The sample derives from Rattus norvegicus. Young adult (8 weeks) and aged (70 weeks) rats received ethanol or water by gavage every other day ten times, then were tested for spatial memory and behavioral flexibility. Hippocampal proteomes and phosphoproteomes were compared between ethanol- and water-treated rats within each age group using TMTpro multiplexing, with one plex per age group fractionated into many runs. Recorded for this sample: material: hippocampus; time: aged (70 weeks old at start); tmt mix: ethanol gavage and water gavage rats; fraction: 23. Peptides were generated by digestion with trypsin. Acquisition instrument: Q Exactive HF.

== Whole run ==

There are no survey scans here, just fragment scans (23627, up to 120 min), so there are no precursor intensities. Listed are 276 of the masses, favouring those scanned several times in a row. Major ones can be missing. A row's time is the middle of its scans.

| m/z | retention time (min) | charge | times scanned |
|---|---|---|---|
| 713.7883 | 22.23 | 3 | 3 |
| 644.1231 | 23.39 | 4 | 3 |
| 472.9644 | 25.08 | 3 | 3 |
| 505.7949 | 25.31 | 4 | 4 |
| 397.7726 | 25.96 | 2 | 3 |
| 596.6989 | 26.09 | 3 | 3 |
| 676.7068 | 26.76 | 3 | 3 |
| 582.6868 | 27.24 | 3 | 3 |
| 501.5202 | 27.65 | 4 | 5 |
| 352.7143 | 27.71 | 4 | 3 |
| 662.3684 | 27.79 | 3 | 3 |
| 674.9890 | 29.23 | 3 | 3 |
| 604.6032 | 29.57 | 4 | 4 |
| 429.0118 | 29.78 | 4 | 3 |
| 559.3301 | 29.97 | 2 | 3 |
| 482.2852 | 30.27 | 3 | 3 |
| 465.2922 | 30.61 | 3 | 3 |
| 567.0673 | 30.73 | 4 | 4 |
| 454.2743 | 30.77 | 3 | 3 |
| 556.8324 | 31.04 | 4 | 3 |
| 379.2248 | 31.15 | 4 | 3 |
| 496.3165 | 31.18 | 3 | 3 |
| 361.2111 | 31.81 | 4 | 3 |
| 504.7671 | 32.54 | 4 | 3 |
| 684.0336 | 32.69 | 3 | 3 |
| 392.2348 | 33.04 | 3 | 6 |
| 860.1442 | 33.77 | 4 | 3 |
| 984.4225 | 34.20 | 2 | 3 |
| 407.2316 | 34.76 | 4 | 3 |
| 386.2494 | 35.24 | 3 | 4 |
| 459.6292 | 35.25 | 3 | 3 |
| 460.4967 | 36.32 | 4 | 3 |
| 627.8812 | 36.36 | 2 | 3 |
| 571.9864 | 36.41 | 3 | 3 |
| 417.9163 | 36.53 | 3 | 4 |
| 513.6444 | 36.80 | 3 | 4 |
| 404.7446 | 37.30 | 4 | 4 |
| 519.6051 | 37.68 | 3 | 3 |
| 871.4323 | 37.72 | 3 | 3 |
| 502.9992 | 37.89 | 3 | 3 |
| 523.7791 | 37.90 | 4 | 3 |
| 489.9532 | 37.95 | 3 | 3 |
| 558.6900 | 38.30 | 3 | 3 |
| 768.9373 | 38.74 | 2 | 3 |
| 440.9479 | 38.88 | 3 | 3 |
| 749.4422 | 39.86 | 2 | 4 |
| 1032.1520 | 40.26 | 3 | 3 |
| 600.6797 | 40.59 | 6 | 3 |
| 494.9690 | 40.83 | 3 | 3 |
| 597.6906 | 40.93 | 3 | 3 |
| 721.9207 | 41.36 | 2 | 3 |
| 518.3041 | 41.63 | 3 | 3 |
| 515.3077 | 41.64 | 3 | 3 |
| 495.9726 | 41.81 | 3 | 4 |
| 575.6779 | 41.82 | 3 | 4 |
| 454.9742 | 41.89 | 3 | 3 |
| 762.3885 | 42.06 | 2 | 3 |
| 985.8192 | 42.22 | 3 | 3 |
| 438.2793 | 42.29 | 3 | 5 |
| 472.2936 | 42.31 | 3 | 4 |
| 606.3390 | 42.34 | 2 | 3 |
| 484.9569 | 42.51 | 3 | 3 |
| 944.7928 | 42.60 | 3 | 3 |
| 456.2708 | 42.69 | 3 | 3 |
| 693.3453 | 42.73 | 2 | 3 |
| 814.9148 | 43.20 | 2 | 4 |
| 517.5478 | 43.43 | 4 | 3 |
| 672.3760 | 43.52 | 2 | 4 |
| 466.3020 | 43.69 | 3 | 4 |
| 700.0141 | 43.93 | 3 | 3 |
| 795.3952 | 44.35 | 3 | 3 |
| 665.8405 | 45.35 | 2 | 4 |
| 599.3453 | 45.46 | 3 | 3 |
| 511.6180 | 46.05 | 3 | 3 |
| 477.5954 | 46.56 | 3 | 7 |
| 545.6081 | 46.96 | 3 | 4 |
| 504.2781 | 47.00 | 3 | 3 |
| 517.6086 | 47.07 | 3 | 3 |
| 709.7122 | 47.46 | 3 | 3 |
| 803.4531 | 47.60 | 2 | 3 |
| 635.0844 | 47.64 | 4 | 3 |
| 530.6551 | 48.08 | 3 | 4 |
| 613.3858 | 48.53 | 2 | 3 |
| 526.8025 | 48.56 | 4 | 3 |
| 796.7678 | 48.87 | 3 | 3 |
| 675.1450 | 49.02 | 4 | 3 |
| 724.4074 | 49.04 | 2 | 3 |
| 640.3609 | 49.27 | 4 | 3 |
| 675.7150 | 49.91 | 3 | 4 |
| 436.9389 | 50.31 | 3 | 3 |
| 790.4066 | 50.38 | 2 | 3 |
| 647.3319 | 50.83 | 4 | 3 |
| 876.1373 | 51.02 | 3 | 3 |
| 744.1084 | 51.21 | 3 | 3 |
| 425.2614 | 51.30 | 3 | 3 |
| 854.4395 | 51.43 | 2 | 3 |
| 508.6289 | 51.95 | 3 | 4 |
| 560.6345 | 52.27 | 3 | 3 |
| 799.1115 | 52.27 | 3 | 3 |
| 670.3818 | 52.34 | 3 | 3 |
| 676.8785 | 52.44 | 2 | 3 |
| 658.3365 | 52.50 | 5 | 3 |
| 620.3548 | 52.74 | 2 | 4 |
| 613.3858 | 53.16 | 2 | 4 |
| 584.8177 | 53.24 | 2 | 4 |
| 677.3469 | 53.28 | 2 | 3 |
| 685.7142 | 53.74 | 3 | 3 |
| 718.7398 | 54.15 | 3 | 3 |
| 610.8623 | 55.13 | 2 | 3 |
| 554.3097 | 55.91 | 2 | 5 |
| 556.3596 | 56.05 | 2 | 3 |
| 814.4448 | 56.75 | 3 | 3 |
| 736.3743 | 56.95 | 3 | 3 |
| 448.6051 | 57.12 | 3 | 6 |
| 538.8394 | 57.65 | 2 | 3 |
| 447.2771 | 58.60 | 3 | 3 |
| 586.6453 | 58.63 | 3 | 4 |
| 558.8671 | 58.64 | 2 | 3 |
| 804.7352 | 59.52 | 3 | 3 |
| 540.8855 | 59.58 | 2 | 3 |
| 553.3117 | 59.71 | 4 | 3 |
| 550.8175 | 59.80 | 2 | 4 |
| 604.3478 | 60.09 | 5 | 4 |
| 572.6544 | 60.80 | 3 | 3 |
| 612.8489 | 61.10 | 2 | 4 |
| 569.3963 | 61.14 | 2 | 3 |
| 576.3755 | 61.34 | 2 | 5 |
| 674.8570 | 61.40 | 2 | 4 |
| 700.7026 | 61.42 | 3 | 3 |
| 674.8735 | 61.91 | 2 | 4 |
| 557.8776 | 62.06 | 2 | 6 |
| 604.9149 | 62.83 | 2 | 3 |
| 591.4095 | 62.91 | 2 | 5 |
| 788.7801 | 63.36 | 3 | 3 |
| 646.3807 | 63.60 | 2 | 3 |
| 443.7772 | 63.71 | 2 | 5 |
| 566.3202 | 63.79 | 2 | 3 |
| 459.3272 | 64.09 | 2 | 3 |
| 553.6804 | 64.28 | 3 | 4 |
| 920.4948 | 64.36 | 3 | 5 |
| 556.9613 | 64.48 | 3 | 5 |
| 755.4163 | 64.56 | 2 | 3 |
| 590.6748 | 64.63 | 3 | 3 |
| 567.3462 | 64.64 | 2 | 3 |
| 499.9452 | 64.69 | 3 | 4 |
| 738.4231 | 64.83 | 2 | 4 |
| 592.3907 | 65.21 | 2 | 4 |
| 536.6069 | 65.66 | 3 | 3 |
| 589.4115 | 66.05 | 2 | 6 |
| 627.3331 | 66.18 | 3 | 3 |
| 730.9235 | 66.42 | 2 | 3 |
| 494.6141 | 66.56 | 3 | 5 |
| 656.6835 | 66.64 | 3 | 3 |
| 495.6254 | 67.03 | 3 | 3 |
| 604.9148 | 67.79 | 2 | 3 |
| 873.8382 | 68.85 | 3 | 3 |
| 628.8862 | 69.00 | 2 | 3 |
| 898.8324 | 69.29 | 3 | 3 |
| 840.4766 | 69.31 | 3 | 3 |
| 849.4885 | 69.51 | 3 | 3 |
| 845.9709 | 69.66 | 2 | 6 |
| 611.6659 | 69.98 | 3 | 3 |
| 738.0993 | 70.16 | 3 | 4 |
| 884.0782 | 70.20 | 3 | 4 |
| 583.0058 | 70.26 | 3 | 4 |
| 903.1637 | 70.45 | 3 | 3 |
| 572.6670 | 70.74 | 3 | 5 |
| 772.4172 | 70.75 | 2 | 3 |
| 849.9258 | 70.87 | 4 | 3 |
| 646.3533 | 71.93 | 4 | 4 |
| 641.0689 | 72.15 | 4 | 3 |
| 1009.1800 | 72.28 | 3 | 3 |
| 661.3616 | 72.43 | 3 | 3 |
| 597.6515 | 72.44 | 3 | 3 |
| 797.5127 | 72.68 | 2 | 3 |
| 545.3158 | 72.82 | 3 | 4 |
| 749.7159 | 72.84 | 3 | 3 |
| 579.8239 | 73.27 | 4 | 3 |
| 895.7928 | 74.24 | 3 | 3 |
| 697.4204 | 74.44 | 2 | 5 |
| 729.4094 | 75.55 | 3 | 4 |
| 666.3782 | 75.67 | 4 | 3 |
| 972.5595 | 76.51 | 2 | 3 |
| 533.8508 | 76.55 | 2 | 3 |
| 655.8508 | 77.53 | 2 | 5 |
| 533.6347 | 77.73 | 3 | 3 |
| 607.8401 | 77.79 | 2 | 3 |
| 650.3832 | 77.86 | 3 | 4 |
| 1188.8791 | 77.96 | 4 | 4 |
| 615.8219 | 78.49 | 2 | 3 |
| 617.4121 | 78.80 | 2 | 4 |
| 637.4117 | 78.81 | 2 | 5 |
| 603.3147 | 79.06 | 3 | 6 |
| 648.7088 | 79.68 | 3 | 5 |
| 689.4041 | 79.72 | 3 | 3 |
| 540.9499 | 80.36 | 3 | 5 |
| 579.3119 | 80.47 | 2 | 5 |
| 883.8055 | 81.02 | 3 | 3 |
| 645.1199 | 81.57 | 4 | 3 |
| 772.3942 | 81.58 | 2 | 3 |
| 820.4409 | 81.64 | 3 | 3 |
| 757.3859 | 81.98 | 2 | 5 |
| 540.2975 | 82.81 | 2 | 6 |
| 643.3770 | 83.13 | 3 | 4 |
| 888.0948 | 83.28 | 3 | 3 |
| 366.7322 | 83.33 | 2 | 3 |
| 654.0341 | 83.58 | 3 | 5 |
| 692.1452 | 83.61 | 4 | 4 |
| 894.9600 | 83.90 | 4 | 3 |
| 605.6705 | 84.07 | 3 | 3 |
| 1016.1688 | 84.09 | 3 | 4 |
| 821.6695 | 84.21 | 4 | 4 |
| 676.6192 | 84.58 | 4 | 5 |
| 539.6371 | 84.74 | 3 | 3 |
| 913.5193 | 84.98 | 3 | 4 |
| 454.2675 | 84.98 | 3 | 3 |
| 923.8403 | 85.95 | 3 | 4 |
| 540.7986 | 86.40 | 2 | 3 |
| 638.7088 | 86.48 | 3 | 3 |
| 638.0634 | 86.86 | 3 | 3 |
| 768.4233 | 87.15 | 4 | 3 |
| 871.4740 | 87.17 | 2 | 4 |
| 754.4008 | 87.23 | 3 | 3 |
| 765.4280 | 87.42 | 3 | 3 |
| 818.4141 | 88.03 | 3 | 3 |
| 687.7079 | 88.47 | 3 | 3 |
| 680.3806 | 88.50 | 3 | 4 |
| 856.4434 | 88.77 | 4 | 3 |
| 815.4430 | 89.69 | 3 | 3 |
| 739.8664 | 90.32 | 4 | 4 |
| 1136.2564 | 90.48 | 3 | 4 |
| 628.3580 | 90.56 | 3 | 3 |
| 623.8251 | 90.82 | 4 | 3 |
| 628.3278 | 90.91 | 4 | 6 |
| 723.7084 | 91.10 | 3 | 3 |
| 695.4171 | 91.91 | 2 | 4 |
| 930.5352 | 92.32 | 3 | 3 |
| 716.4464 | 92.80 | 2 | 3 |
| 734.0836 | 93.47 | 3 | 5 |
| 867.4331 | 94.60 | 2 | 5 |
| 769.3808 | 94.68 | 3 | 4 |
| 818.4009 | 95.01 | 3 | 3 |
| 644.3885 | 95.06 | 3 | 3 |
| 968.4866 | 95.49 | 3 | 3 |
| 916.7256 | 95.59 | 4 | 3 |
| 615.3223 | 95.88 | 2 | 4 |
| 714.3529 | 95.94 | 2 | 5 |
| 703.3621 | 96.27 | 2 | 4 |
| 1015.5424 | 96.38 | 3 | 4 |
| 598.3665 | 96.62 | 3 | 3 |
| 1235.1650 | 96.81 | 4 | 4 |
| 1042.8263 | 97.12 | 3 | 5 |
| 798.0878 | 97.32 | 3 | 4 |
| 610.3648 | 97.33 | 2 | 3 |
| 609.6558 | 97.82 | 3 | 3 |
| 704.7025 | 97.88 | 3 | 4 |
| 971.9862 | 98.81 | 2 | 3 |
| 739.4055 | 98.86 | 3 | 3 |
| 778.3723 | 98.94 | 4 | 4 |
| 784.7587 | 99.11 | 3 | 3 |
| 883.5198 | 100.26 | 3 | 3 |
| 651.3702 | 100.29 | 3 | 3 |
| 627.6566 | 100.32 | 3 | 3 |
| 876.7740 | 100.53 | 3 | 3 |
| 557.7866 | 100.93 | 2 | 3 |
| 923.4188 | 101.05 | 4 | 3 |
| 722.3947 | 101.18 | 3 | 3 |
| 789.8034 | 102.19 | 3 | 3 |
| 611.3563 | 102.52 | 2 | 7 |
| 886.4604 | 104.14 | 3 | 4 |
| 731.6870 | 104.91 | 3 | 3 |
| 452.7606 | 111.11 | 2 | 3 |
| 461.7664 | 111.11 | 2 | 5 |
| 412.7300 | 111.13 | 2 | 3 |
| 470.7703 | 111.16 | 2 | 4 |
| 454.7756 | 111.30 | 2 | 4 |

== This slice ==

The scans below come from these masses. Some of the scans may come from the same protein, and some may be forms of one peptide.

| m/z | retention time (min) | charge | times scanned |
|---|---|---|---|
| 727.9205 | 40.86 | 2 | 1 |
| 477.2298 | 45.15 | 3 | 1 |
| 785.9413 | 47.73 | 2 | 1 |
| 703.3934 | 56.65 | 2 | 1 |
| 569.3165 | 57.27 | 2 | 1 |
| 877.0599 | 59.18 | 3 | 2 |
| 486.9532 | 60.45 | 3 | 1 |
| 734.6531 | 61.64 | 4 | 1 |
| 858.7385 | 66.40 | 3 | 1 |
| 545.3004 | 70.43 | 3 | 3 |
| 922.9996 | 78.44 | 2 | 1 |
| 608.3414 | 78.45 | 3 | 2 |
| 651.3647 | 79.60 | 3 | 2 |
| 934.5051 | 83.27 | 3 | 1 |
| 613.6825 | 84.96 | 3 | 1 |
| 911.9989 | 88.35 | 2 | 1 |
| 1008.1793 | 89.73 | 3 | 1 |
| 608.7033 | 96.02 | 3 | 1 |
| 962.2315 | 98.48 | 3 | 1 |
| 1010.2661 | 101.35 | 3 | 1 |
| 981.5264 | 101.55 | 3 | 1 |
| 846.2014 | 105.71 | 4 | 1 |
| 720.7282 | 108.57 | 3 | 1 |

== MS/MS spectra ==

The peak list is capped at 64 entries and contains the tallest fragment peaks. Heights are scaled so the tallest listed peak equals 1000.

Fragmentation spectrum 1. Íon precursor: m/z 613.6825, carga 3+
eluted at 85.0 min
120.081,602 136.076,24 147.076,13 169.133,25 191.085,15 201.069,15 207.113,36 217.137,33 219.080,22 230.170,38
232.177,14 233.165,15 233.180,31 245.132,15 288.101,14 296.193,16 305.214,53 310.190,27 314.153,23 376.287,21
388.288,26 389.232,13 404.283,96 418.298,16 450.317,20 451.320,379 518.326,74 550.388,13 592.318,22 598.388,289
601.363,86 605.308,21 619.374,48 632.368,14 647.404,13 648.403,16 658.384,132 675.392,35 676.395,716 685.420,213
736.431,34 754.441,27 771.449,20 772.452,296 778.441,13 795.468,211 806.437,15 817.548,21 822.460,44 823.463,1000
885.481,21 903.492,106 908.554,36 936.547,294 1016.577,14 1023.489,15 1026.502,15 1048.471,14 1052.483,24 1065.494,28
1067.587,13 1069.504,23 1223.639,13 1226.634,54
Proposed peptide: (+304.21)-VNTGFLMSSFK(+304.21) - 0.99
Assigned peaks: immonium F = 120.081, int(MS-CO) = 191.085, int(MS-H2O) = 201.069, int(LM-CO) = 217.137, int(MS) = 219.080, int(LM) = 245.132, intact tag = 305.214, a1 = 376.287, b1 = 404.283, y1 = 451.320, b2 = 518.326, y2 = 598.388, b3-H2O = 601.363, b3 = 619.374, a4 = 648.403, b4-H2O = 658.384, b4 = 676.395, y3 = 685.420, y4-H2O = 754.441, y4 = 772.452, a5 = 795.468, b5-NH3 = 806.437, b5 = 823.463, y5-H2O = 885.481, y5 = 903.492, a6 = 908.554, b6 = 936.547, y6 = 1016.577, b7 = 1067.587, b9-H2O = 1223.639

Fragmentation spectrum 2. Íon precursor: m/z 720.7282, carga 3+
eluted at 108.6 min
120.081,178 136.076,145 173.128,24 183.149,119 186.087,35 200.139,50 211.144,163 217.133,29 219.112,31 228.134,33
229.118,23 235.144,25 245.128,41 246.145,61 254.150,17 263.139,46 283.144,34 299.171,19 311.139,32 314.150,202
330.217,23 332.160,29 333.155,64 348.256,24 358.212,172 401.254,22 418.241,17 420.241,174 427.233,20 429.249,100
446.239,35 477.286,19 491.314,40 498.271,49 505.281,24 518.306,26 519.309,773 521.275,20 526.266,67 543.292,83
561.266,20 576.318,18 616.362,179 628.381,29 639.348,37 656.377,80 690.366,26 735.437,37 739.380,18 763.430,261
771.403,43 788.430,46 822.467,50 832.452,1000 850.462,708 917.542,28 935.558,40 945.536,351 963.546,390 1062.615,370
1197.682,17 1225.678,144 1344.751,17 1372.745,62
Proposed peptide: (+304.21)-DVPFSIVYFPLFANLN - 0.99
Assigned peaks: immonium F = 120.081, immonium Y = 136.076, int(PL-CO) = 183.149, int(AN) = 186.087, int(PL) = 211.144, int(PF-CO) = 217.133, int(FA) = 219.112, y2-H2O = 228.134, y2-NH3 = 229.118, int(VY-CO) = 235.144, int(PF) = 245.128, y2 = 246.145, int(VY) = 263.139, int(YF-CO) = 283.144, int(ANL) = 299.171, int(YF) = 311.139, int(PFS-H2O) = 314.150, int(PFS) = 332.160, int(FAN) = 333.155, int(FPL) = 358.212, b1 = 420.241, int(PLFA) = 429.249, int(LFAN) = 446.239, a2 = 491.314, int(FPLF) = 505.281, b2 = 519.309, int(YFPL) = 521.275, int(PLFAN) = 543.292, y5-NH3 = 561.266, b3 = 616.362, int(PLFANL) = 656.377, a4 = 735.437, b4 = 763.430, y7-NH3 = 771.403, y7 = 788.430, a5 = 822.467, b5-H2O = 832.452, b5 = 850.462, a6 = 935.558, b6-H2O = 945.536, b6 = 963.546, b7 = 1062.615, a8 = 1197.682, b8 = 1225.678, a9 = 1344.751, b9 = 1372.745

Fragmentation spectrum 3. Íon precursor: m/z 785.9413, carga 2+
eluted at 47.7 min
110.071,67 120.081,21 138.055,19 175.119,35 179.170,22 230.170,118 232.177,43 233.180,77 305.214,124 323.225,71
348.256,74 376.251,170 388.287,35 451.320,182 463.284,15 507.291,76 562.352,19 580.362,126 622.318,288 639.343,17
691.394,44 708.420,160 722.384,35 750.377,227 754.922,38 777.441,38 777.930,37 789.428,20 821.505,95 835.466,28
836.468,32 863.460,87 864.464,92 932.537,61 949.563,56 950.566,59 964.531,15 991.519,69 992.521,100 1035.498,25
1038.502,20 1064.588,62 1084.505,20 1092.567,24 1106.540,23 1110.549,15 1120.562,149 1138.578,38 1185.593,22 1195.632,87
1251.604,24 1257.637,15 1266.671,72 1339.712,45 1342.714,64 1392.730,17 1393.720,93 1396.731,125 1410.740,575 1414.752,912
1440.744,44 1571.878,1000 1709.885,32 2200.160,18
Proposed peptide: (+304.21)-AMDQLQEK(+304.21) - 0.99
Assigned peaks: intact tag = 305.214, a1 = 348.256, b1 = 376.251, y1 = 451.320, b2 = 507.291, y2-H2O = 562.352, y2 = 580.362, b3 = 622.318, y3-NH3 = 691.394, y3 = 708.420, a4 = 722.384, b4 = 750.377, y4 = 821.505, a5 = 835.466, b5 = 863.460, b5 M+1 = 864.464, y5-NH3 = 932.537, y5 = 949.563, y5 M+1 = 950.566, b6 = 991.519, y6 = 1064.588, a7 = 1092.567, b7 = 1120.562, y7 = 1195.632

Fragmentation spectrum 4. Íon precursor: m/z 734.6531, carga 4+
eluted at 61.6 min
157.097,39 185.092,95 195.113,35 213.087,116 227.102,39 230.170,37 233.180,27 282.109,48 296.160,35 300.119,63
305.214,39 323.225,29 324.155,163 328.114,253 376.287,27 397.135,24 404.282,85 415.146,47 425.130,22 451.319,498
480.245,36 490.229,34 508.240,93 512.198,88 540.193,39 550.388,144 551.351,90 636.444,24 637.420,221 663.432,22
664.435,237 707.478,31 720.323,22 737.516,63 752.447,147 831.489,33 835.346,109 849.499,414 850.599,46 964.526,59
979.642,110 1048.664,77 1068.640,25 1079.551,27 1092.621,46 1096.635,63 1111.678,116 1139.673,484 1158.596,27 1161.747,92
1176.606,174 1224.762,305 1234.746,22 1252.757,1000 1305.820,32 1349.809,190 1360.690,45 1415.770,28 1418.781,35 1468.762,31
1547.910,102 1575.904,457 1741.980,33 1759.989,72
Proposed peptide: (+304.21)-K(+304.21)LEC(+57.02)LPPEPSPDDPDSVK(+304.21) - 0.99
Assigned peaks: int(PS-CO) = 157.097, int(PS) = 185.092, int(PP) = 195.113, int(PD) = 213.087, int(PE) = 227.102, int(SPD-H2O) = 282.109, int(SPD) = 300.119, intact tag = 305.214, int(PPE) = 324.155, int(PDD) = 328.114, int(SPDD) = 415.146, y1 = 451.319, int(PPEPS) = 508.240, int(PSPDD) = 512.198, int(PDDPD) = 540.193, y2 = 550.388, y3 = 637.420, b1 = 737.516, y4 = 752.447, y5-H2O = 831.489, y5 = 849.499, b2 = 850.599, y6 = 964.526, b3 = 979.642, y7 = 1079.551, a4 = 1111.678, b4 = 1139.673, y8-H2O = 1158.596, y8 = 1176.606, a5 = 1224.762, b5-H2O = 1234.746, b5 = 1252.757, b6 = 1349.809, y10 = 1360.690, a8 = 1547.910, b8 = 1575.904, b10-H2O = 1741.980, b10 = 1759.989

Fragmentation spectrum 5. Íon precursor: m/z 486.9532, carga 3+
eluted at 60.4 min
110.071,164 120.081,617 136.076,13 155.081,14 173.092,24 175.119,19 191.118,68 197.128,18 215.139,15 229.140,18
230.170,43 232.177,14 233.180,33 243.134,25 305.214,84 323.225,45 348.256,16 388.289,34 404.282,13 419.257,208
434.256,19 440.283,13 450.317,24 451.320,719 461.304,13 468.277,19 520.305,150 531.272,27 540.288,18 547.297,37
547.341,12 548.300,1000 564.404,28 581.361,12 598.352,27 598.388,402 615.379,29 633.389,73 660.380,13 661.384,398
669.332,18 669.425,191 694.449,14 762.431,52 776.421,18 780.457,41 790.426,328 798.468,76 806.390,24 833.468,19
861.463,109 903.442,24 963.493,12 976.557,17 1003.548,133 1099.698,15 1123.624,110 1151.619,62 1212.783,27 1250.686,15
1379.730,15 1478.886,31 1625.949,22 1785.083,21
Proposed peptide: (+304.21)-NELEAFK(+304.21) - 0.99
Assigned peaks: immonium F = 120.081, int(EL-CO) = 215.139, int(EL) = 243.134, intact tag = 305.214, b1 = 419.257, y1 = 451.320, a2 = 520.305, b2-NH3 = 531.272, b2 = 548.300, y2-NH3 = 581.361, y2 = 598.388, a3 = 633.389, b3 = 661.384, y3 = 669.425, a4 = 762.431, y4-H2O = 780.457, b4 = 790.426, y4 = 798.468, a5 = 833.468, b5 = 861.463

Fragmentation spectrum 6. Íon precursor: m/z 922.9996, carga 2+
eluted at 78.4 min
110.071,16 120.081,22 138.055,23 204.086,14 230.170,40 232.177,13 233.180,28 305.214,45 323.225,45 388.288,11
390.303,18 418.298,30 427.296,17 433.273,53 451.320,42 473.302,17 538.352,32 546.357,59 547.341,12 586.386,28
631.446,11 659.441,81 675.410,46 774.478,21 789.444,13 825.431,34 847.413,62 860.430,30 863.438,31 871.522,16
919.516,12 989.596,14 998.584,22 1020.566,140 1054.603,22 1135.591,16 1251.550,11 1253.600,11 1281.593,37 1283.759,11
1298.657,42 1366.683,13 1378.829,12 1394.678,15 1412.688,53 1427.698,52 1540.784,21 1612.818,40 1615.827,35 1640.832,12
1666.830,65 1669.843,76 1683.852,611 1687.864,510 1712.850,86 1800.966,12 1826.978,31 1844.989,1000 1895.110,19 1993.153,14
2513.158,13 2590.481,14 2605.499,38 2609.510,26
Proposed peptide: (+304.21)-IEYDTFGELK(+304.21), carrying a sodium ion in place of a proton (+21.982 Da) at an undetermined site - 0.40; else something else - 0.60
Assigned peaks: immonium F = 120.081, intact tag = 305.214, a1 = 390.303, b1 = 418.298, y1 = 451.320, b2 = 547.341, b4 = 825.431, y5 = 919.516, y6 = 1020.566, y7 = 1135.591, a8 = 1253.600, b8 = 1281.593, y8 = 1298.657, a9 = 1366.683, b9 = 1394.678, y9 = 1427.698, p = 1844.989

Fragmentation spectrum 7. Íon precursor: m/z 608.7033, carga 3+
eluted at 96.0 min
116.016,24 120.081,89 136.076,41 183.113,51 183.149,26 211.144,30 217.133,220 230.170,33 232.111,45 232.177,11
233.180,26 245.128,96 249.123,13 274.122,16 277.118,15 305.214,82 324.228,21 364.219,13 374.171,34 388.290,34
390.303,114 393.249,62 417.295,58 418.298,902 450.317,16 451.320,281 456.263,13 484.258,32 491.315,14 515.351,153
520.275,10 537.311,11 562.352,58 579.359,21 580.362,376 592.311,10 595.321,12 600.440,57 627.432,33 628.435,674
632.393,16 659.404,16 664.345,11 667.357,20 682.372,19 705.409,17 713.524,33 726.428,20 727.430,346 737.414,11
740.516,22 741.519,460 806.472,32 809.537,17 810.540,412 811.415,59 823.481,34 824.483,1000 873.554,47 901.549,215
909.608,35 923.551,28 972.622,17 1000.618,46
Proposed peptide: (+304.21)-IPLLC(+57.02)VPFEK(+304.21) - 0.99
Assigned peaks: immonium F = 120.081, int(PL-CO) = 183.149, int(PL) = 211.144, int(PF-CO) = 217.133, int(PF) = 245.128, int(FE-CO) = 249.123, int(LC(+57.02)) = 274.122, int(FE) = 277.118, intact tag = 305.214, int(PLL) = 324.228, y3^2+ = 364.219, int(PFE) = 374.171, a1 = 390.303, b1 = 418.298, y1 = 451.320, int(PLLC(+57.02)) = 484.258, b2 = 515.351, y2-H2O = 562.352, y2 = 580.362, a3 = 600.440, b3 = 628.435, a4 = 713.524, y3 = 727.430, b4 = 741.519, y4-H2O = 806.472, y4 = 824.483, a5 = 873.554, b5 = 901.549, y5 = 923.551, a6 = 972.622, b6 = 1000.618

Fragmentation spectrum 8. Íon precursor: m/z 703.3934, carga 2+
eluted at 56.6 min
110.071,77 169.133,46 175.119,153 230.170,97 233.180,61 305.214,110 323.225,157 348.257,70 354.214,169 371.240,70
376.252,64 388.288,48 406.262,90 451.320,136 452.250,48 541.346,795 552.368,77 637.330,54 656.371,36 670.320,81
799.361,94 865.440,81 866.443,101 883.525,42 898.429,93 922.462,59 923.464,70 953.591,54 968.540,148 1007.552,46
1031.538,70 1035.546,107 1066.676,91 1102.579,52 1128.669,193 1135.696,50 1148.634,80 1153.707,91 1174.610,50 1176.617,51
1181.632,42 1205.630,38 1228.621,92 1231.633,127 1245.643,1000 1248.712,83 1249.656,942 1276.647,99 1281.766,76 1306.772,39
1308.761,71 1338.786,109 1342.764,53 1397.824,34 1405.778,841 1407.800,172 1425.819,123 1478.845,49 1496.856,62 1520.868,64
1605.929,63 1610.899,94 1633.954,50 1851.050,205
Proposed peptide: (+304.21)-AC(+57.02)TIDGLPVR - 0.99
Assigned peaks: y1 = 175.119, intact tag = 305.214, a1 = 348.257, y3-NH3 = 354.214, y3 = 371.240, b1 = 376.252, y5 = 541.346, b3 = 637.330, y6 = 656.371, b5 = 865.440, b6 = 922.462, a7 = 1007.552, b7 = 1035.546, p = 1405.778

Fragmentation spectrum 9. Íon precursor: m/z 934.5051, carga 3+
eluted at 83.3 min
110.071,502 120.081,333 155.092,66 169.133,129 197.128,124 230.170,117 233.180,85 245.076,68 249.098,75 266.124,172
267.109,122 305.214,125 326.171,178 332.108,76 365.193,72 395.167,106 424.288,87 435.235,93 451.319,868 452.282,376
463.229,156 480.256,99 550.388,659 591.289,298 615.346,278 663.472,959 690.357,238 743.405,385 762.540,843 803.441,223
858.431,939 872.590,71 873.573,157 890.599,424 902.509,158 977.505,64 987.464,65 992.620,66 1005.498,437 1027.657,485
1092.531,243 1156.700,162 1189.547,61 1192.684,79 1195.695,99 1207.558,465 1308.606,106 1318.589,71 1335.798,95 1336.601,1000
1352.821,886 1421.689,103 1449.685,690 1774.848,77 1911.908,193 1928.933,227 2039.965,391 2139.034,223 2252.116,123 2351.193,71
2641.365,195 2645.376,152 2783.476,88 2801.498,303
Proposed peptide: (+304.21)-FYQDFSDEIPVEHQVLVK(+304.21) - 0.99
Assigned peaks: immonium H = 110.071, immonium F = 120.081, int(PV-CO) = 169.133, int(PV) = 197.128, int(DE) = 245.076, int(EH-H2O) = 249.098, int(HQ) = 266.124, int(EH) = 267.109, intact tag = 305.214, int(PVE) = 326.171, int(SDE) = 332.108, int(HQV) = 365.193, int(EHQ) = 395.167, a1 = 424.288, y1 = 451.319, b1 = 452.282, int(PVEH) = 463.229, y2 = 550.388, int(PVEHQ) = 591.289, b2 = 615.346, y3 = 663.472, int(PVEHQV) = 690.357, b3 = 743.405, y4 = 762.540, b4 = 858.431, y5-NH3 = 873.573, y5 = 890.599, a5 = 977.505, b5 = 1005.498, y6 = 1027.657, b6 = 1092.531, y7 = 1156.700, b7-H2O = 1189.547, b7 = 1207.558, a8 = 1308.606, b8-H2O = 1318.589, y9-NH3 = 1335.798, b8 = 1336.601, y9 = 1352.821, a9 = 1421.689, b9 = 1449.685, b12 = 1774.848, b13 = 1911.908, b14 = 2039.965, b15 = 2139.034, b16 = 2252.116, b17 = 2351.193, p = 2801.498

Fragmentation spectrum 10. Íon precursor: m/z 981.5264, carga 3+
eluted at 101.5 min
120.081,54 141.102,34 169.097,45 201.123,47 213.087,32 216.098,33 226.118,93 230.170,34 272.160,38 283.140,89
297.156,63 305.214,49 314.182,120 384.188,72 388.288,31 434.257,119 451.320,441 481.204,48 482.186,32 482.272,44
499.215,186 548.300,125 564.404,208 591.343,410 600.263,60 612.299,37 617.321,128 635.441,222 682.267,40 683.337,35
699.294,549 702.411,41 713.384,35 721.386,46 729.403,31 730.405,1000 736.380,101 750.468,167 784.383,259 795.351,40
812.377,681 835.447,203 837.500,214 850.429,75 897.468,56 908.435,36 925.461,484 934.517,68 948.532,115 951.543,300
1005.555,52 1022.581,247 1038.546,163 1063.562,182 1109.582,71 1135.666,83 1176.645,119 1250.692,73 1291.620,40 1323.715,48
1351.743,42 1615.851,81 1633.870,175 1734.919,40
Proposed peptide: (+304.21)-ENC(+47.98)LILAVTPANTDLANSDALK(+304.21) - 0.90
Assigned peaks: int(PA-CO) = 141.102, int(PA) = 169.097, int(VT) = 201.123, int(NT) = 216.098, int(AVT) = 272.160, int(PAN) = 283.140, intact tag = 305.214, int(TPAN) = 384.188, b1 = 434.257, y1 = 451.320, int(PANTD) = 499.215, b2 = 548.300, y2 = 564.404, int(PANTDL) = 612.299, y3 = 635.441, b3-NH3 = 682.267, b3 = 699.294, y4 = 750.468, a4 = 784.383, b4-NH3 = 795.351, b4 = 812.377, y5 = 837.500, a5 = 897.468, b5-NH3 = 908.435, b5 = 925.461, y6-NH3 = 934.517, y6 = 951.543, y7-NH3 = 1005.555, y7 = 1022.581, b6 = 1038.546, b7 = 1109.582, y8 = 1135.666, y9 = 1250.692, y10 = 1351.743, y13-H2O = 1615.851, y13 = 1633.870, y14 = 1734.919

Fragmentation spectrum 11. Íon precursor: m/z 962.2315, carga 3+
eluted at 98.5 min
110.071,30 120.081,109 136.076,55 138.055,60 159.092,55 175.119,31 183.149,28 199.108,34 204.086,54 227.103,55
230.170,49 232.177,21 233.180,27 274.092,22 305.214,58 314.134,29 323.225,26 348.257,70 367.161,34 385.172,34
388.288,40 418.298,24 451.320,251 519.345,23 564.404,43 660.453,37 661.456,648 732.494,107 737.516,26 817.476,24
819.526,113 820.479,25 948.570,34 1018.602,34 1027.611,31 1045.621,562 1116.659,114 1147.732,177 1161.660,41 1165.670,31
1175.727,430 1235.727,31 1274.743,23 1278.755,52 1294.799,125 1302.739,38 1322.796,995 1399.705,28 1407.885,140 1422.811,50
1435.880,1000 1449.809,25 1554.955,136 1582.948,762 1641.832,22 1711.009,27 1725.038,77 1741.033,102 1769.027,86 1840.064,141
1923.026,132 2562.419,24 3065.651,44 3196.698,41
Proposed peptide: (+304.21)-K(+304.21)ED(-18.01)LVFIFWAPESAPLK(+304.21) - 0.50; else (+304.21)-K(+304.21)E(-18.01)DLVFIFWAPESAPLK(+304.21) - 0.40
Too few site-determining ions to place the modification firmly.
Assigned peaks, assuming the first: immonium F = 120.081, immonium W = 159.092, int(PE-CO) = 199.108, int(PE) = 227.103, intact tag = 305.214, int(PES) = 314.134, int(APES) = 385.172, y1 = 451.320, y2 = 564.404, y3 = 661.456, y4 = 732.494, b1 = 737.516, y5 = 819.526, y6 = 948.570, y7-H2O = 1027.611, y7 = 1045.621, y8 = 1116.659, a5 = 1147.732, b5 = 1175.727, a6 = 1294.799, y9 = 1302.739, b6 = 1322.796, a7 = 1407.885, b7 = 1435.880, y10 = 1449.809, a8 = 1554.955, b8 = 1582.948, a9 = 1741.033, b9 = 1769.027, b10 = 1840.064

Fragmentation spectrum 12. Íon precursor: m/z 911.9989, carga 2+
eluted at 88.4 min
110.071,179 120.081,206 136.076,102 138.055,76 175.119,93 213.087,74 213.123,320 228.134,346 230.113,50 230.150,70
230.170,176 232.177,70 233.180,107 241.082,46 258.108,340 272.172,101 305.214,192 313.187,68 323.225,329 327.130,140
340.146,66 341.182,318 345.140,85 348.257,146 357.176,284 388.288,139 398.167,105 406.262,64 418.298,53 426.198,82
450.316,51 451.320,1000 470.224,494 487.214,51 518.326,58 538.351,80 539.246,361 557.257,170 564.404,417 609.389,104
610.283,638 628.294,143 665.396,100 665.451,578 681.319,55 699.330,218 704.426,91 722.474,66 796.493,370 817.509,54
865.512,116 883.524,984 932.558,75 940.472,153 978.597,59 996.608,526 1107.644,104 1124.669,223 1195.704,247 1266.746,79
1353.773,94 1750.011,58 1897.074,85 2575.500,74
Proposed peptide: (+42.01)-AVQESAAQLSMTLK(+304.21) - 0.99
Assigned peaks: b2 = 213.123, int(VQ) = 228.134, int(SAA) = 230.113, int(QE) = 258.108, intact tag = 305.214, a3 = 313.187, int(QES-H2O) = 327.130, b3 = 341.182, int(QES) = 345.140, int(VQE) = 357.176, y1 = 451.320, b4 = 470.224, b5-H2O = 539.246, b5 = 557.257, y2 = 564.404, b6-H2O = 610.283, b6 = 628.294, y3 = 665.451, b7-H2O = 681.319, b7 = 699.330, y4 = 796.493, y5-H2O = 865.512, y5 = 883.524, b9 = 940.472, y6-H2O = 978.597, y6 = 996.608, y7-NH3 = 1107.644, y7 = 1124.669, y8 = 1195.704, y9 = 1266.746, y10 = 1353.773

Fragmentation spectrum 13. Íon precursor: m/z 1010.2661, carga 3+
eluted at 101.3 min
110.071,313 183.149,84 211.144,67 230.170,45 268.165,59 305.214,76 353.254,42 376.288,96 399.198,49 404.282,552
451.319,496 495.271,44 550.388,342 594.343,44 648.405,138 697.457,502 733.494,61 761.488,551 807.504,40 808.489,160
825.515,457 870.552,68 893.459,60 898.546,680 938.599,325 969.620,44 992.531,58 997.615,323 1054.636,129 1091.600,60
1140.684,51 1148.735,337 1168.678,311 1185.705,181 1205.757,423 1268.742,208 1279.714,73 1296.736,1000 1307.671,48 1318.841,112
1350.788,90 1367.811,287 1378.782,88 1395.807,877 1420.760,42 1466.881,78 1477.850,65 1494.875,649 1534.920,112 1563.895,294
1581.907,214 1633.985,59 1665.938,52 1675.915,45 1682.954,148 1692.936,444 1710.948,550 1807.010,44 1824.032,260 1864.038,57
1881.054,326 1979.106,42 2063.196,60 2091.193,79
Proposed peptide: (+304.21)-VPFIHVGNQVVSELGPIIQFVK(+304.21) - 0.99
Assigned peaks: immonium H = 110.071, int(PI-CO) = 183.149, int(PI) = 211.144, int(LGP) = 268.165, intact tag = 305.214, a1 = 376.288, int(VGNQ) = 399.198, b1 = 404.282, y1 = 451.319, int(PFIH) = 495.271, y2 = 550.388, int(PFIHV) = 594.343, b3 = 648.405, y3 = 697.457, a4 = 733.494, b4 = 761.488, y4-H2O = 807.504, y4-NH3 = 808.489, y4 = 825.515, a5 = 870.552, b5 = 898.546, y5 = 938.599, a6 = 969.620, b6 = 997.615, b7 = 1054.636, a8 = 1140.684, y7 = 1148.735, b8 = 1168.678, y8 = 1205.757, a9 = 1268.742, b9-NH3 = 1279.714, b9 = 1296.736, y9 = 1318.841, a10 = 1367.811, b10-NH3 = 1378.782, b10 = 1395.807, a11 = 1466.881, b11-NH3 = 1477.850, b11 = 1494.875, y11 = 1534.920, b12-H2O = 1563.895, b12 = 1581.907, y12 = 1633.985, a13 = 1682.954, b13-H2O = 1692.936, b13 = 1710.948, b14-NH3 = 1807.010, b14 = 1824.032, b15-NH3 = 1864.038, b15 = 1881.054, a17 = 2063.196, b17 = 2091.193

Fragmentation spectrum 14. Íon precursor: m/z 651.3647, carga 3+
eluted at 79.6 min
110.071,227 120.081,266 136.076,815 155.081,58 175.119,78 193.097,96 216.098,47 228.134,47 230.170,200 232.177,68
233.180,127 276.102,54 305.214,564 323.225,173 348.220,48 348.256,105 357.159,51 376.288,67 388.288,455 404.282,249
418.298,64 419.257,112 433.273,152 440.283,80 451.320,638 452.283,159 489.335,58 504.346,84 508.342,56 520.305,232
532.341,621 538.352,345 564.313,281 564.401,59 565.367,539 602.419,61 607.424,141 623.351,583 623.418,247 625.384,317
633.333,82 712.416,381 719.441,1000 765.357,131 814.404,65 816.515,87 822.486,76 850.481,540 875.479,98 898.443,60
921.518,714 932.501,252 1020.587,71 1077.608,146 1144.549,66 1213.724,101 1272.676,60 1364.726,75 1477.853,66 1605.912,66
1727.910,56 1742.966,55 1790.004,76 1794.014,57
Proposed peptide: (+304.21)-FLPGMAVGYSSSK(+304.21) - 0.99
Assigned peaks: immonium F = 120.081, immonium Y = 136.076, int(PG) = 155.081, int(AVG) = 228.134, intact tag = 305.214, int(PGMA) = 357.159, y1 = 451.320, b1 = 452.283, y2 = 538.352, b2 = 565.367, y3 = 625.384, y4 = 712.416, b4 = 719.441, a5 = 822.486, b5 = 850.481, y5 = 875.479, b6 = 921.518, y6 = 932.501, b7 = 1020.587, b8 = 1077.608

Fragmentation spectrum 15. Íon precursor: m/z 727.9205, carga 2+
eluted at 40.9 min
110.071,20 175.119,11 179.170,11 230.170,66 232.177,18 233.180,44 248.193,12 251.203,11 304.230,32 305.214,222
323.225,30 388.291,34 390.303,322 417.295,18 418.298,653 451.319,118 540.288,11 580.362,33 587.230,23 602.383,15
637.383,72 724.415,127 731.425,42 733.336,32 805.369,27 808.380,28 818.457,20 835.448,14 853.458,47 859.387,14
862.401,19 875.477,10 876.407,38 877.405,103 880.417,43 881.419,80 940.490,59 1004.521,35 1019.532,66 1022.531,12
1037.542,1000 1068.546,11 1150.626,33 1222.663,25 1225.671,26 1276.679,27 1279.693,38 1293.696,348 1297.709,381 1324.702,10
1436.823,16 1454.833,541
Proposed peptide: (+304.21)-IPSESGEK(+304.21) - 0.99
Assigned peaks: intact tag = 305.214, a1 = 390.303, b1 = 418.298, y1 = 451.319, y2 = 580.362, int(PSESGE) = 587.230, b3 = 602.383, y3 = 637.383, y4 = 724.415, b4 = 731.425, b5 = 818.457, y5-H2O = 835.448, y5 = 853.458, b6 = 875.477, y6 = 940.490, b7 = 1004.521, y7-H2O = 1019.532, y7 = 1037.542, p = 1454.833

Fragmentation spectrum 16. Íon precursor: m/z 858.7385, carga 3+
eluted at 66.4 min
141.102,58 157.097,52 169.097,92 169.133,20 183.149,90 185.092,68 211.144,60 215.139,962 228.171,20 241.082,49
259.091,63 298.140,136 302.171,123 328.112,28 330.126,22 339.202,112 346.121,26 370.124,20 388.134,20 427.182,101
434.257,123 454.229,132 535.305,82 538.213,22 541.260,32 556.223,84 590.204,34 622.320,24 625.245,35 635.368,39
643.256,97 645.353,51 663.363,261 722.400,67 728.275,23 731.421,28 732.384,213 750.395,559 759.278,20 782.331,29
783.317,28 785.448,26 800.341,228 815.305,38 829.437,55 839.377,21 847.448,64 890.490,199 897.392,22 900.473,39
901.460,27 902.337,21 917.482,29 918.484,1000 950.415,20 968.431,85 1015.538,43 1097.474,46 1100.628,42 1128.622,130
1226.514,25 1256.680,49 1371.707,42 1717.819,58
Proposed peptide: none found

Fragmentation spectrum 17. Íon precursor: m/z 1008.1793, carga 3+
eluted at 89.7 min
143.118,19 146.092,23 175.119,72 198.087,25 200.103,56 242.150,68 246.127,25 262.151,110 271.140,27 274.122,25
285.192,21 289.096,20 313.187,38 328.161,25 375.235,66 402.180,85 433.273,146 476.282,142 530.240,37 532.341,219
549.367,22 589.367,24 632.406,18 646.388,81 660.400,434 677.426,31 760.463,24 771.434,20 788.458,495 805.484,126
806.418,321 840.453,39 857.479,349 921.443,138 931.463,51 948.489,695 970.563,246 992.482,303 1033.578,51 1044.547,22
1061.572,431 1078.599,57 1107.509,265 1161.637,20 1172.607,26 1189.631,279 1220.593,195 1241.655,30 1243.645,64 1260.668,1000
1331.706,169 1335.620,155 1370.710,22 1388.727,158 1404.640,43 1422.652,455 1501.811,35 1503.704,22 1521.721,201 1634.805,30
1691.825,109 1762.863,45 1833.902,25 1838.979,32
Proposed peptide: (+304.21)-QVQQC(+57.02)LQAAGLVSDLDADC(+57.02)GLTLSR - 0.99
Assigned peaks: y1 = 175.119, int(QA) = 200.103, int(LQ) = 242.150, int(C(+57.02)L-CO) = 246.127, y2 = 262.151, int(QAA) = 271.140, int(C(+57.02)L) = 274.122, int(QC(+57.02)) = 289.096, int(LQA) = 313.187, int(QAAG) = 328.161, y3 = 375.235, int(QC(+57.02)L) = 402.180, b1 = 433.273, y4 = 476.282, int(QQC(+57.02)L) = 530.240, b2 = 532.341, y5 = 589.367, a3 = 632.406, y6 = 646.388, b3 = 660.400, a4 = 760.463, b4-NH3 = 771.434, b4 = 788.458, y7 = 806.418, y8 = 921.443, b5-NH3 = 931.463, b5 = 948.489, y9 = 992.482, a6 = 1033.578, b6-NH3 = 1044.547, b6 = 1061.572, y10 = 1107.509, a7 = 1161.637, b7-NH3 = 1172.607, b7 = 1189.631, y11 = 1220.593, b8-NH3 = 1243.645, b8 = 1260.668, b9 = 1331.706, y12 = 1335.620, b10-H2O = 1370.710, b10 = 1388.727, y13-H2O = 1404.640, y13 = 1422.652, b11 = 1501.811, y14-H2O = 1503.704, y14 = 1521.721, y15 = 1634.805, y16 = 1691.825, y17 = 1762.863, y18 = 1833.902

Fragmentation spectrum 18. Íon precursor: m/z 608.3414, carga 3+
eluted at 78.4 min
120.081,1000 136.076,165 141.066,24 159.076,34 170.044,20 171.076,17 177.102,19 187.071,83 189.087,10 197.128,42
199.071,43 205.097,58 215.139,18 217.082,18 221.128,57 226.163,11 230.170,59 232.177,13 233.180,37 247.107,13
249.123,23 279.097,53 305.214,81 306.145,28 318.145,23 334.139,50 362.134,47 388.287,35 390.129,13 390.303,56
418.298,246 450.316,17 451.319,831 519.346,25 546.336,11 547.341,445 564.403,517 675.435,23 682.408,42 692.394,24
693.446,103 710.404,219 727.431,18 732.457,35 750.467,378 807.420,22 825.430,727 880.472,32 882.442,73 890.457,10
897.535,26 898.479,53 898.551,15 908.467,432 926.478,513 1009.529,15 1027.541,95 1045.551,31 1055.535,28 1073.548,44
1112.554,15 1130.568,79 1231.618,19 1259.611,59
Proposed peptide: (+304.21)-IEYDTFGELK(+304.21) - 0.99
Assigned peaks: immonium F = 120.081, immonium Y = 136.076, int(GE-CO) = 159.076, int(FG-CO) = 177.102, int(GE) = 187.071, int(DT-CO) = 189.087, int(DT-H2O) = 199.071, int(FG) = 205.097, int(DT) = 217.082, int(TF-CO) = 221.128, y1^2+ = 226.163, int(TF) = 249.123, int(YD) = 279.097, intact tag = 305.214, int(TFG) = 306.145, int(FGE) = 334.139, a1 = 390.303, b1 = 418.298, y1 = 451.319, a2 = 519.346, b2 = 547.341, y2 = 564.403, y3-H2O = 675.435, a3 = 682.408, b3-H2O = 692.394, y3 = 693.446, b3 = 710.404, y4-H2O = 732.457, y4 = 750.467, b4-H2O = 807.420, b4 = 825.430, y5 = 897.535, a5 = 898.479, b5-H2O = 908.467, b5 = 926.478, a6 = 1045.551, b6-H2O = 1055.535, b6 = 1073.548, b7-H2O = 1112.554, b7 = 1130.568, a8 = 1231.618, b8 = 1259.611

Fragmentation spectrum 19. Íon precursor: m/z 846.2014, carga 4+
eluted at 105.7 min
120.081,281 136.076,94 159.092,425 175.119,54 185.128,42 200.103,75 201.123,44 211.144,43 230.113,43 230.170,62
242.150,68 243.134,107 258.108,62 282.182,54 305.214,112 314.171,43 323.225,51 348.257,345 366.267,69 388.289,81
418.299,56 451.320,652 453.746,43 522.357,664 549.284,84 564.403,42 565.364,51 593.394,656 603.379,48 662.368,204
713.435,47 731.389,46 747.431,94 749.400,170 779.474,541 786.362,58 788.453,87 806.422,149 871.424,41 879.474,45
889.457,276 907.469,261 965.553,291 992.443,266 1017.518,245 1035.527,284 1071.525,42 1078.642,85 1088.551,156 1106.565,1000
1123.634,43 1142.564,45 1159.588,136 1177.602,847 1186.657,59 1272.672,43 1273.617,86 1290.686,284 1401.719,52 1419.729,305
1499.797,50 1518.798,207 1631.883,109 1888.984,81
Proposed peptide: (+304.21)-EDLSGTQAALEVIQESEAQLWWAAK(+304.21) - 0.99
Assigned peaks: immonium W = 159.092, int(AL) = 185.128, int(QA) = 200.103, int(LS) = 201.123, int(TQ) = 230.113, int(IQ) = 242.150, int(LE) = 243.134, int(QE) = 258.108, intact tag = 305.214, int(ALE) = 314.171, y1 = 451.320, y2 = 522.357, b2 = 549.284, y3 = 593.394, b3 = 662.368, b4-H2O = 731.389, b4 = 749.400, y4 = 779.474, b5 = 806.422, a6 = 879.474, b6-H2O = 889.457, b6 = 907.469, y5 = 965.553, b7-H2O = 1017.518, b7 = 1035.527, y6 = 1078.642, b8-H2O = 1088.551, b8 = 1106.565, b9-H2O = 1159.588, b9 = 1177.602, b10-H2O = 1272.672, b10 = 1290.686, b11-H2O = 1401.719, b11 = 1419.729, b12 = 1518.798, b13 = 1631.883, b15 = 1888.984

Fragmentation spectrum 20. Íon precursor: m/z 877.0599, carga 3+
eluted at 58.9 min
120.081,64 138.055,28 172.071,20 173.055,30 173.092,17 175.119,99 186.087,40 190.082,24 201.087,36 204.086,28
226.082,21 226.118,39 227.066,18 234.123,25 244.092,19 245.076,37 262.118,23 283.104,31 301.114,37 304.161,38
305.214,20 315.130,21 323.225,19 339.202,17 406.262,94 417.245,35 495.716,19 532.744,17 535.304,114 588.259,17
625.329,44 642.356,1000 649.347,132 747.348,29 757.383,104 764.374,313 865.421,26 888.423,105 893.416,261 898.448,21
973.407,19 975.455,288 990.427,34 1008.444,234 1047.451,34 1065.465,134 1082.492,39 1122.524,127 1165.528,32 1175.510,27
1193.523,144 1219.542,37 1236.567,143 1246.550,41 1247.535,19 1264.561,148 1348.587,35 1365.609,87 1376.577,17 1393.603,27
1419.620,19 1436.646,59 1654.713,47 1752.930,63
Proposed peptide: (+304.21)-TENDEN(+0.98)GQAENFSMDPQLER - 0.99
Assigned peaks: immonium F = 120.081, int(N(+0.98)G) = 173.055, int(AE-CO) = 173.092, y1 = 175.119, int(GQ) = 186.087, int(AE) = 201.087, int(EN-H2O) = 226.082, int(PQ) = 226.118, int(DE-H2O) = 227.066, int(NF-CO) = 234.123, int(EN) = 244.092, int(DE) = 245.076, int(NF) = 262.118, int(N(+0.98)GQ) = 301.114, y2 = 304.161, intact tag = 305.214, int(AEN) = 315.130, int(PQL) = 339.202, b1 = 406.262, y3 = 417.245, b2 = 535.304, y5-NH3 = 625.329, y5 = 642.356, b3 = 649.347, b4-NH3 = 747.348, y6 = 757.383, b4 = 764.374, a5 = 865.421, y7 = 888.423, b5 = 893.416, y8 = 975.455, b6-H2O = 990.427, b6 = 1008.444, b7-H2O = 1047.451, b7 = 1065.465, y9 = 1122.524, a8 = 1165.528, b8-H2O = 1175.510, b8 = 1193.523, y10-NH3 = 1219.542, y10 = 1236.567, b9-H2O = 1246.550, b9-NH3 = 1247.535, b9 = 1264.561, y11-NH3 = 1348.587, y11 = 1365.609, b10-NH3 = 1376.577, b10 = 1393.603, y12-NH3 = 1419.620, y12 = 1436.646, b12 = 1654.713

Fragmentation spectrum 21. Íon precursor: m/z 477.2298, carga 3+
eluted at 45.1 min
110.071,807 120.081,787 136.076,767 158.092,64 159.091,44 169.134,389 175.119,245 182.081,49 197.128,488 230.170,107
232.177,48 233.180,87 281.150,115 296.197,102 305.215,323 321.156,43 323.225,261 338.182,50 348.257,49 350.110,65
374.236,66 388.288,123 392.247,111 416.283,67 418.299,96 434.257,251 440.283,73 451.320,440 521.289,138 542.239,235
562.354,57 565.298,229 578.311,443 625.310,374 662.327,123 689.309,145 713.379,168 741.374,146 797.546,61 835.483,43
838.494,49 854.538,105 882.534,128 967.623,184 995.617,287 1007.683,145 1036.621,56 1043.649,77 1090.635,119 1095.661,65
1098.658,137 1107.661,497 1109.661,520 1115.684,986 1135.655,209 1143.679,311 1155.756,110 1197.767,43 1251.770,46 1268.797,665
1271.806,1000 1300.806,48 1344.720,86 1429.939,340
Proposed peptide: (+304.21)-SEGYFGM(+15.99)YR - 0.99
Assigned peaks: immonium F = 120.081, immonium Y = 136.076, y1-NH3 = 158.092, y1 = 175.119, intact tag = 305.215, y2-NH3 = 321.156, y2 = 338.182, b1 = 392.247, b2 = 521.289, y4 = 542.239, b3 = 578.311, y5-CH4SO = 625.310, y5 = 689.309, a4 = 713.379, b4 = 741.374

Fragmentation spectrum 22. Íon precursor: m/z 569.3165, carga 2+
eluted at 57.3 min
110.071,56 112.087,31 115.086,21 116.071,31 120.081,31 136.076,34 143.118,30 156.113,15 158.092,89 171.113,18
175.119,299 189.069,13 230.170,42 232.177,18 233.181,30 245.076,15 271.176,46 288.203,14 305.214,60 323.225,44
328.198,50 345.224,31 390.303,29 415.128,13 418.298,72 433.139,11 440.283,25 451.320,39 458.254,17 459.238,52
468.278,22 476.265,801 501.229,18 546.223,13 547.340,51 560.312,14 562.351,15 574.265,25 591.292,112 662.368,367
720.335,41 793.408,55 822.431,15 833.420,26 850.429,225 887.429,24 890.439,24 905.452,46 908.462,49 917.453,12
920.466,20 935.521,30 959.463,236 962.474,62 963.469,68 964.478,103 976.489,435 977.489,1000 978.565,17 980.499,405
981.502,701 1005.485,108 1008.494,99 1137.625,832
Proposed peptide: (+304.21)-LEDMGLR - 0.99
Assigned peaks: immonium R-NH3 = 112.087, y1-NH3 = 158.092, y1 = 175.119, y2-NH3 = 271.176, y2 = 288.203, intact tag = 305.214, y3-NH3 = 328.198, y3 = 345.224, a1 = 390.303, b1 = 418.298, int(EDMG) = 433.139, y4-H2O = 458.254, y4-NH3 = 459.238, y4 = 476.265, b2 = 547.340, p-H2O^2+ = 560.312, y5-NH3 = 574.265, y5 = 591.292, b3 = 662.368, y6 = 720.335, b4 = 793.408, a5 = 822.431, b5 = 850.429, p = 1137.625

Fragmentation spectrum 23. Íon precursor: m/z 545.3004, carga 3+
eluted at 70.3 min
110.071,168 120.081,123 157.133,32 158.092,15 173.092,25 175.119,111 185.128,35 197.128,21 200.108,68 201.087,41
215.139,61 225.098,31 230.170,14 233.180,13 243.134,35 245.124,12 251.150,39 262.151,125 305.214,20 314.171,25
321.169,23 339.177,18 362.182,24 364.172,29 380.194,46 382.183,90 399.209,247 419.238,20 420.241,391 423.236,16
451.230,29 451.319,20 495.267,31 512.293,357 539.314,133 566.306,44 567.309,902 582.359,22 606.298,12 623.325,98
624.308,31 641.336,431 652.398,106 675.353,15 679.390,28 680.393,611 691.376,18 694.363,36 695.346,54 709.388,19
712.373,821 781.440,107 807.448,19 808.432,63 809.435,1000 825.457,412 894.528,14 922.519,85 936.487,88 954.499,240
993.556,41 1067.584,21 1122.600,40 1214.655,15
Proposed peptide: (+304.21)-DFLELAEIHSR - 0.99
Assigned peaks: immonium H = 110.071, immonium F = 120.081, int(LA-CO) = 157.133, y1-NH3 = 158.092, int(AE-CO) = 173.092, y1 = 175.119, int(LA) = 185.128, y3^2+ = 200.108, int(AE) = 201.087, int(LE-CO) = 215.139, int(HS) = 225.098, int(LE) = 243.134, y2-NH3 = 245.124, int(IH) = 251.150, y2 = 262.151, intact tag = 305.214, int(ELA) = 314.171, y5^2+ = 321.169, int(EIH-H2O) = 362.182, int(EIH) = 380.194, y3-NH3 = 382.183, y3 = 399.209, b1 = 420.241, int(AEIH) = 451.230, y4-NH3 = 495.267, y4 = 512.293, a2 = 539.314, b2 = 567.309, y5-H2O = 623.325, y5-NH3 = 624.308, y5 = 641.336, a3 = 652.398, b3 = 680.393, y6-H2O = 694.363, y6-NH3 = 695.346, y6 = 712.373, a4 = 781.440, y7-H2O = 807.448, y7-NH3 = 808.432, b4 = 809.435, y7 = 825.457, a5 = 894.528, b5 = 922.519, y8-H2O = 936.487, y8 = 954.499, b6 = 993.556, y9 = 1067.584, b7 = 1122.600, y10 = 1214.655

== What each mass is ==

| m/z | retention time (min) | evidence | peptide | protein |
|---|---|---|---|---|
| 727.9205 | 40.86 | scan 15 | (+304.21)-IPSESGEK(+304.21) | Osbp2 |
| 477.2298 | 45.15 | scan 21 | (+304.21)-SEGYFGM(+15.99)YR | Slc25a22 |
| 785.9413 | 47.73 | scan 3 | (+304.21)-AMDQLQEK(+304.21) | Phldb1 |
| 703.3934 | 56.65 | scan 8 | (+304.21)-AC(+57.02)TIDGLPVR | Phldb1 |
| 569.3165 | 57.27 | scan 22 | (+304.21)-LEDMGLR | Osbp2 |
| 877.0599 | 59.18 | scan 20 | (+304.21)-TENDEN(+0.98)GQAENFSMDPQLER | Dnm3 |
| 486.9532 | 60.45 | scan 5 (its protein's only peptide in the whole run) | (+304.21)-NELEAFK(+304.21) | Cdc37l1 (rests on one peptide) |
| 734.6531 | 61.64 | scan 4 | (+304.21)-K(+304.21)LEC(+57.02)LPPEPSPDDPDSVK(+304.21) | Faf2 |
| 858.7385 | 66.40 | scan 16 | unknown | - |
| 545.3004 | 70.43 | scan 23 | (+304.21)-DFLELAEIHSR | Osbp2 |
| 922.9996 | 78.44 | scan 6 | (+304.21)-IEYDTFGELK(+304.21) with a sodium ion in place of a proton (+21.982 Da); the site is not settled (only a guess) | Fh, if the peptide is right |
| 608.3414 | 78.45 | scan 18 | (+304.21)-IEYDTFGELK(+304.21) | Fh |
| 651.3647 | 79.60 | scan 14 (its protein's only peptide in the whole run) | (+304.21)-FLPGMAVGYSSSK(+304.21) | Srm (rests on one peptide) |
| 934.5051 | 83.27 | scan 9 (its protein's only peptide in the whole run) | (+304.21)-FYQDFSDEIPVEHQVLVK(+304.21) | Scamp4 (rests on one peptide) |
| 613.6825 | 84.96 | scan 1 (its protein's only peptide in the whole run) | (+304.21)-VNTGFLMSSFK(+304.21) | Arpin (rests on one peptide) |
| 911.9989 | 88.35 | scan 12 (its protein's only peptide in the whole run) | (+42.01)-AVQESAAQLSMTLK(+304.21) | Maea (rests on one peptide) |
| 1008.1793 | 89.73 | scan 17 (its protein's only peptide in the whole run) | (+304.21)-QVQQC(+57.02)LQAAGLVSDLDADC(+57.02)GLTLSR | Tars2 (rests on one peptide) |
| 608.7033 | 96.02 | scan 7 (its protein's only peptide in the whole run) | (+304.21)-IPLLC(+57.02)VPFEK(+304.21) | Trappc9 (rests on one peptide) |
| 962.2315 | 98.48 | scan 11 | (+304.21)-K(+304.21)ED(-18.01)LVFIFWAPESAPLK(+304.21) (site uncertain) | Cfl1 |
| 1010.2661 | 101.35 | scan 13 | (+304.21)-VPFIHVGNQVVSELGPIIQFVK(+304.21) | Mtx2 |
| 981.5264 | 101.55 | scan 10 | (+304.21)-ENC(+47.98)LILAVTPANTDLANSDALK(+304.21) | Dnm3 |
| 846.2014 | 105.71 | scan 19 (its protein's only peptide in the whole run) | (+304.21)-EDLSGTQAALEVIQESEAQLWWAAK(+304.21) | Cfap298 (rests on one peptide) |
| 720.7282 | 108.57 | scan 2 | (+304.21)-DVPFSIVYFPLFANLN | Slc25a22 |

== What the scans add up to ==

- Scans 2 and 21: 2 peptides of Mitochondrial glutamate carrier 1 (Slc25a22, A0A0G2K5L2). These scans cover residues 59-67 and 197-212 of its 323 residues.
- Scans 3 and 8: 2 peptides of Pleckstrin homology-like domain, family B, member 1 (Phldb1, A0ABK0LXJ5). These scans cover residues 217-226 and 891-898 of its 1548 residues.
- Scans 10 and 20: 2 peptides of Dynamin-3 (Dnm3, Q08877). These scans cover residues 167-188 and 638-657 of its 869 residues.
- Scans 15, 22 and 23: 3 peptides of Oxysterol-binding protein (Osbp2, D3ZHG4). These scans cover residues 328-335, 359-369 and 648-654 of its 947 residues.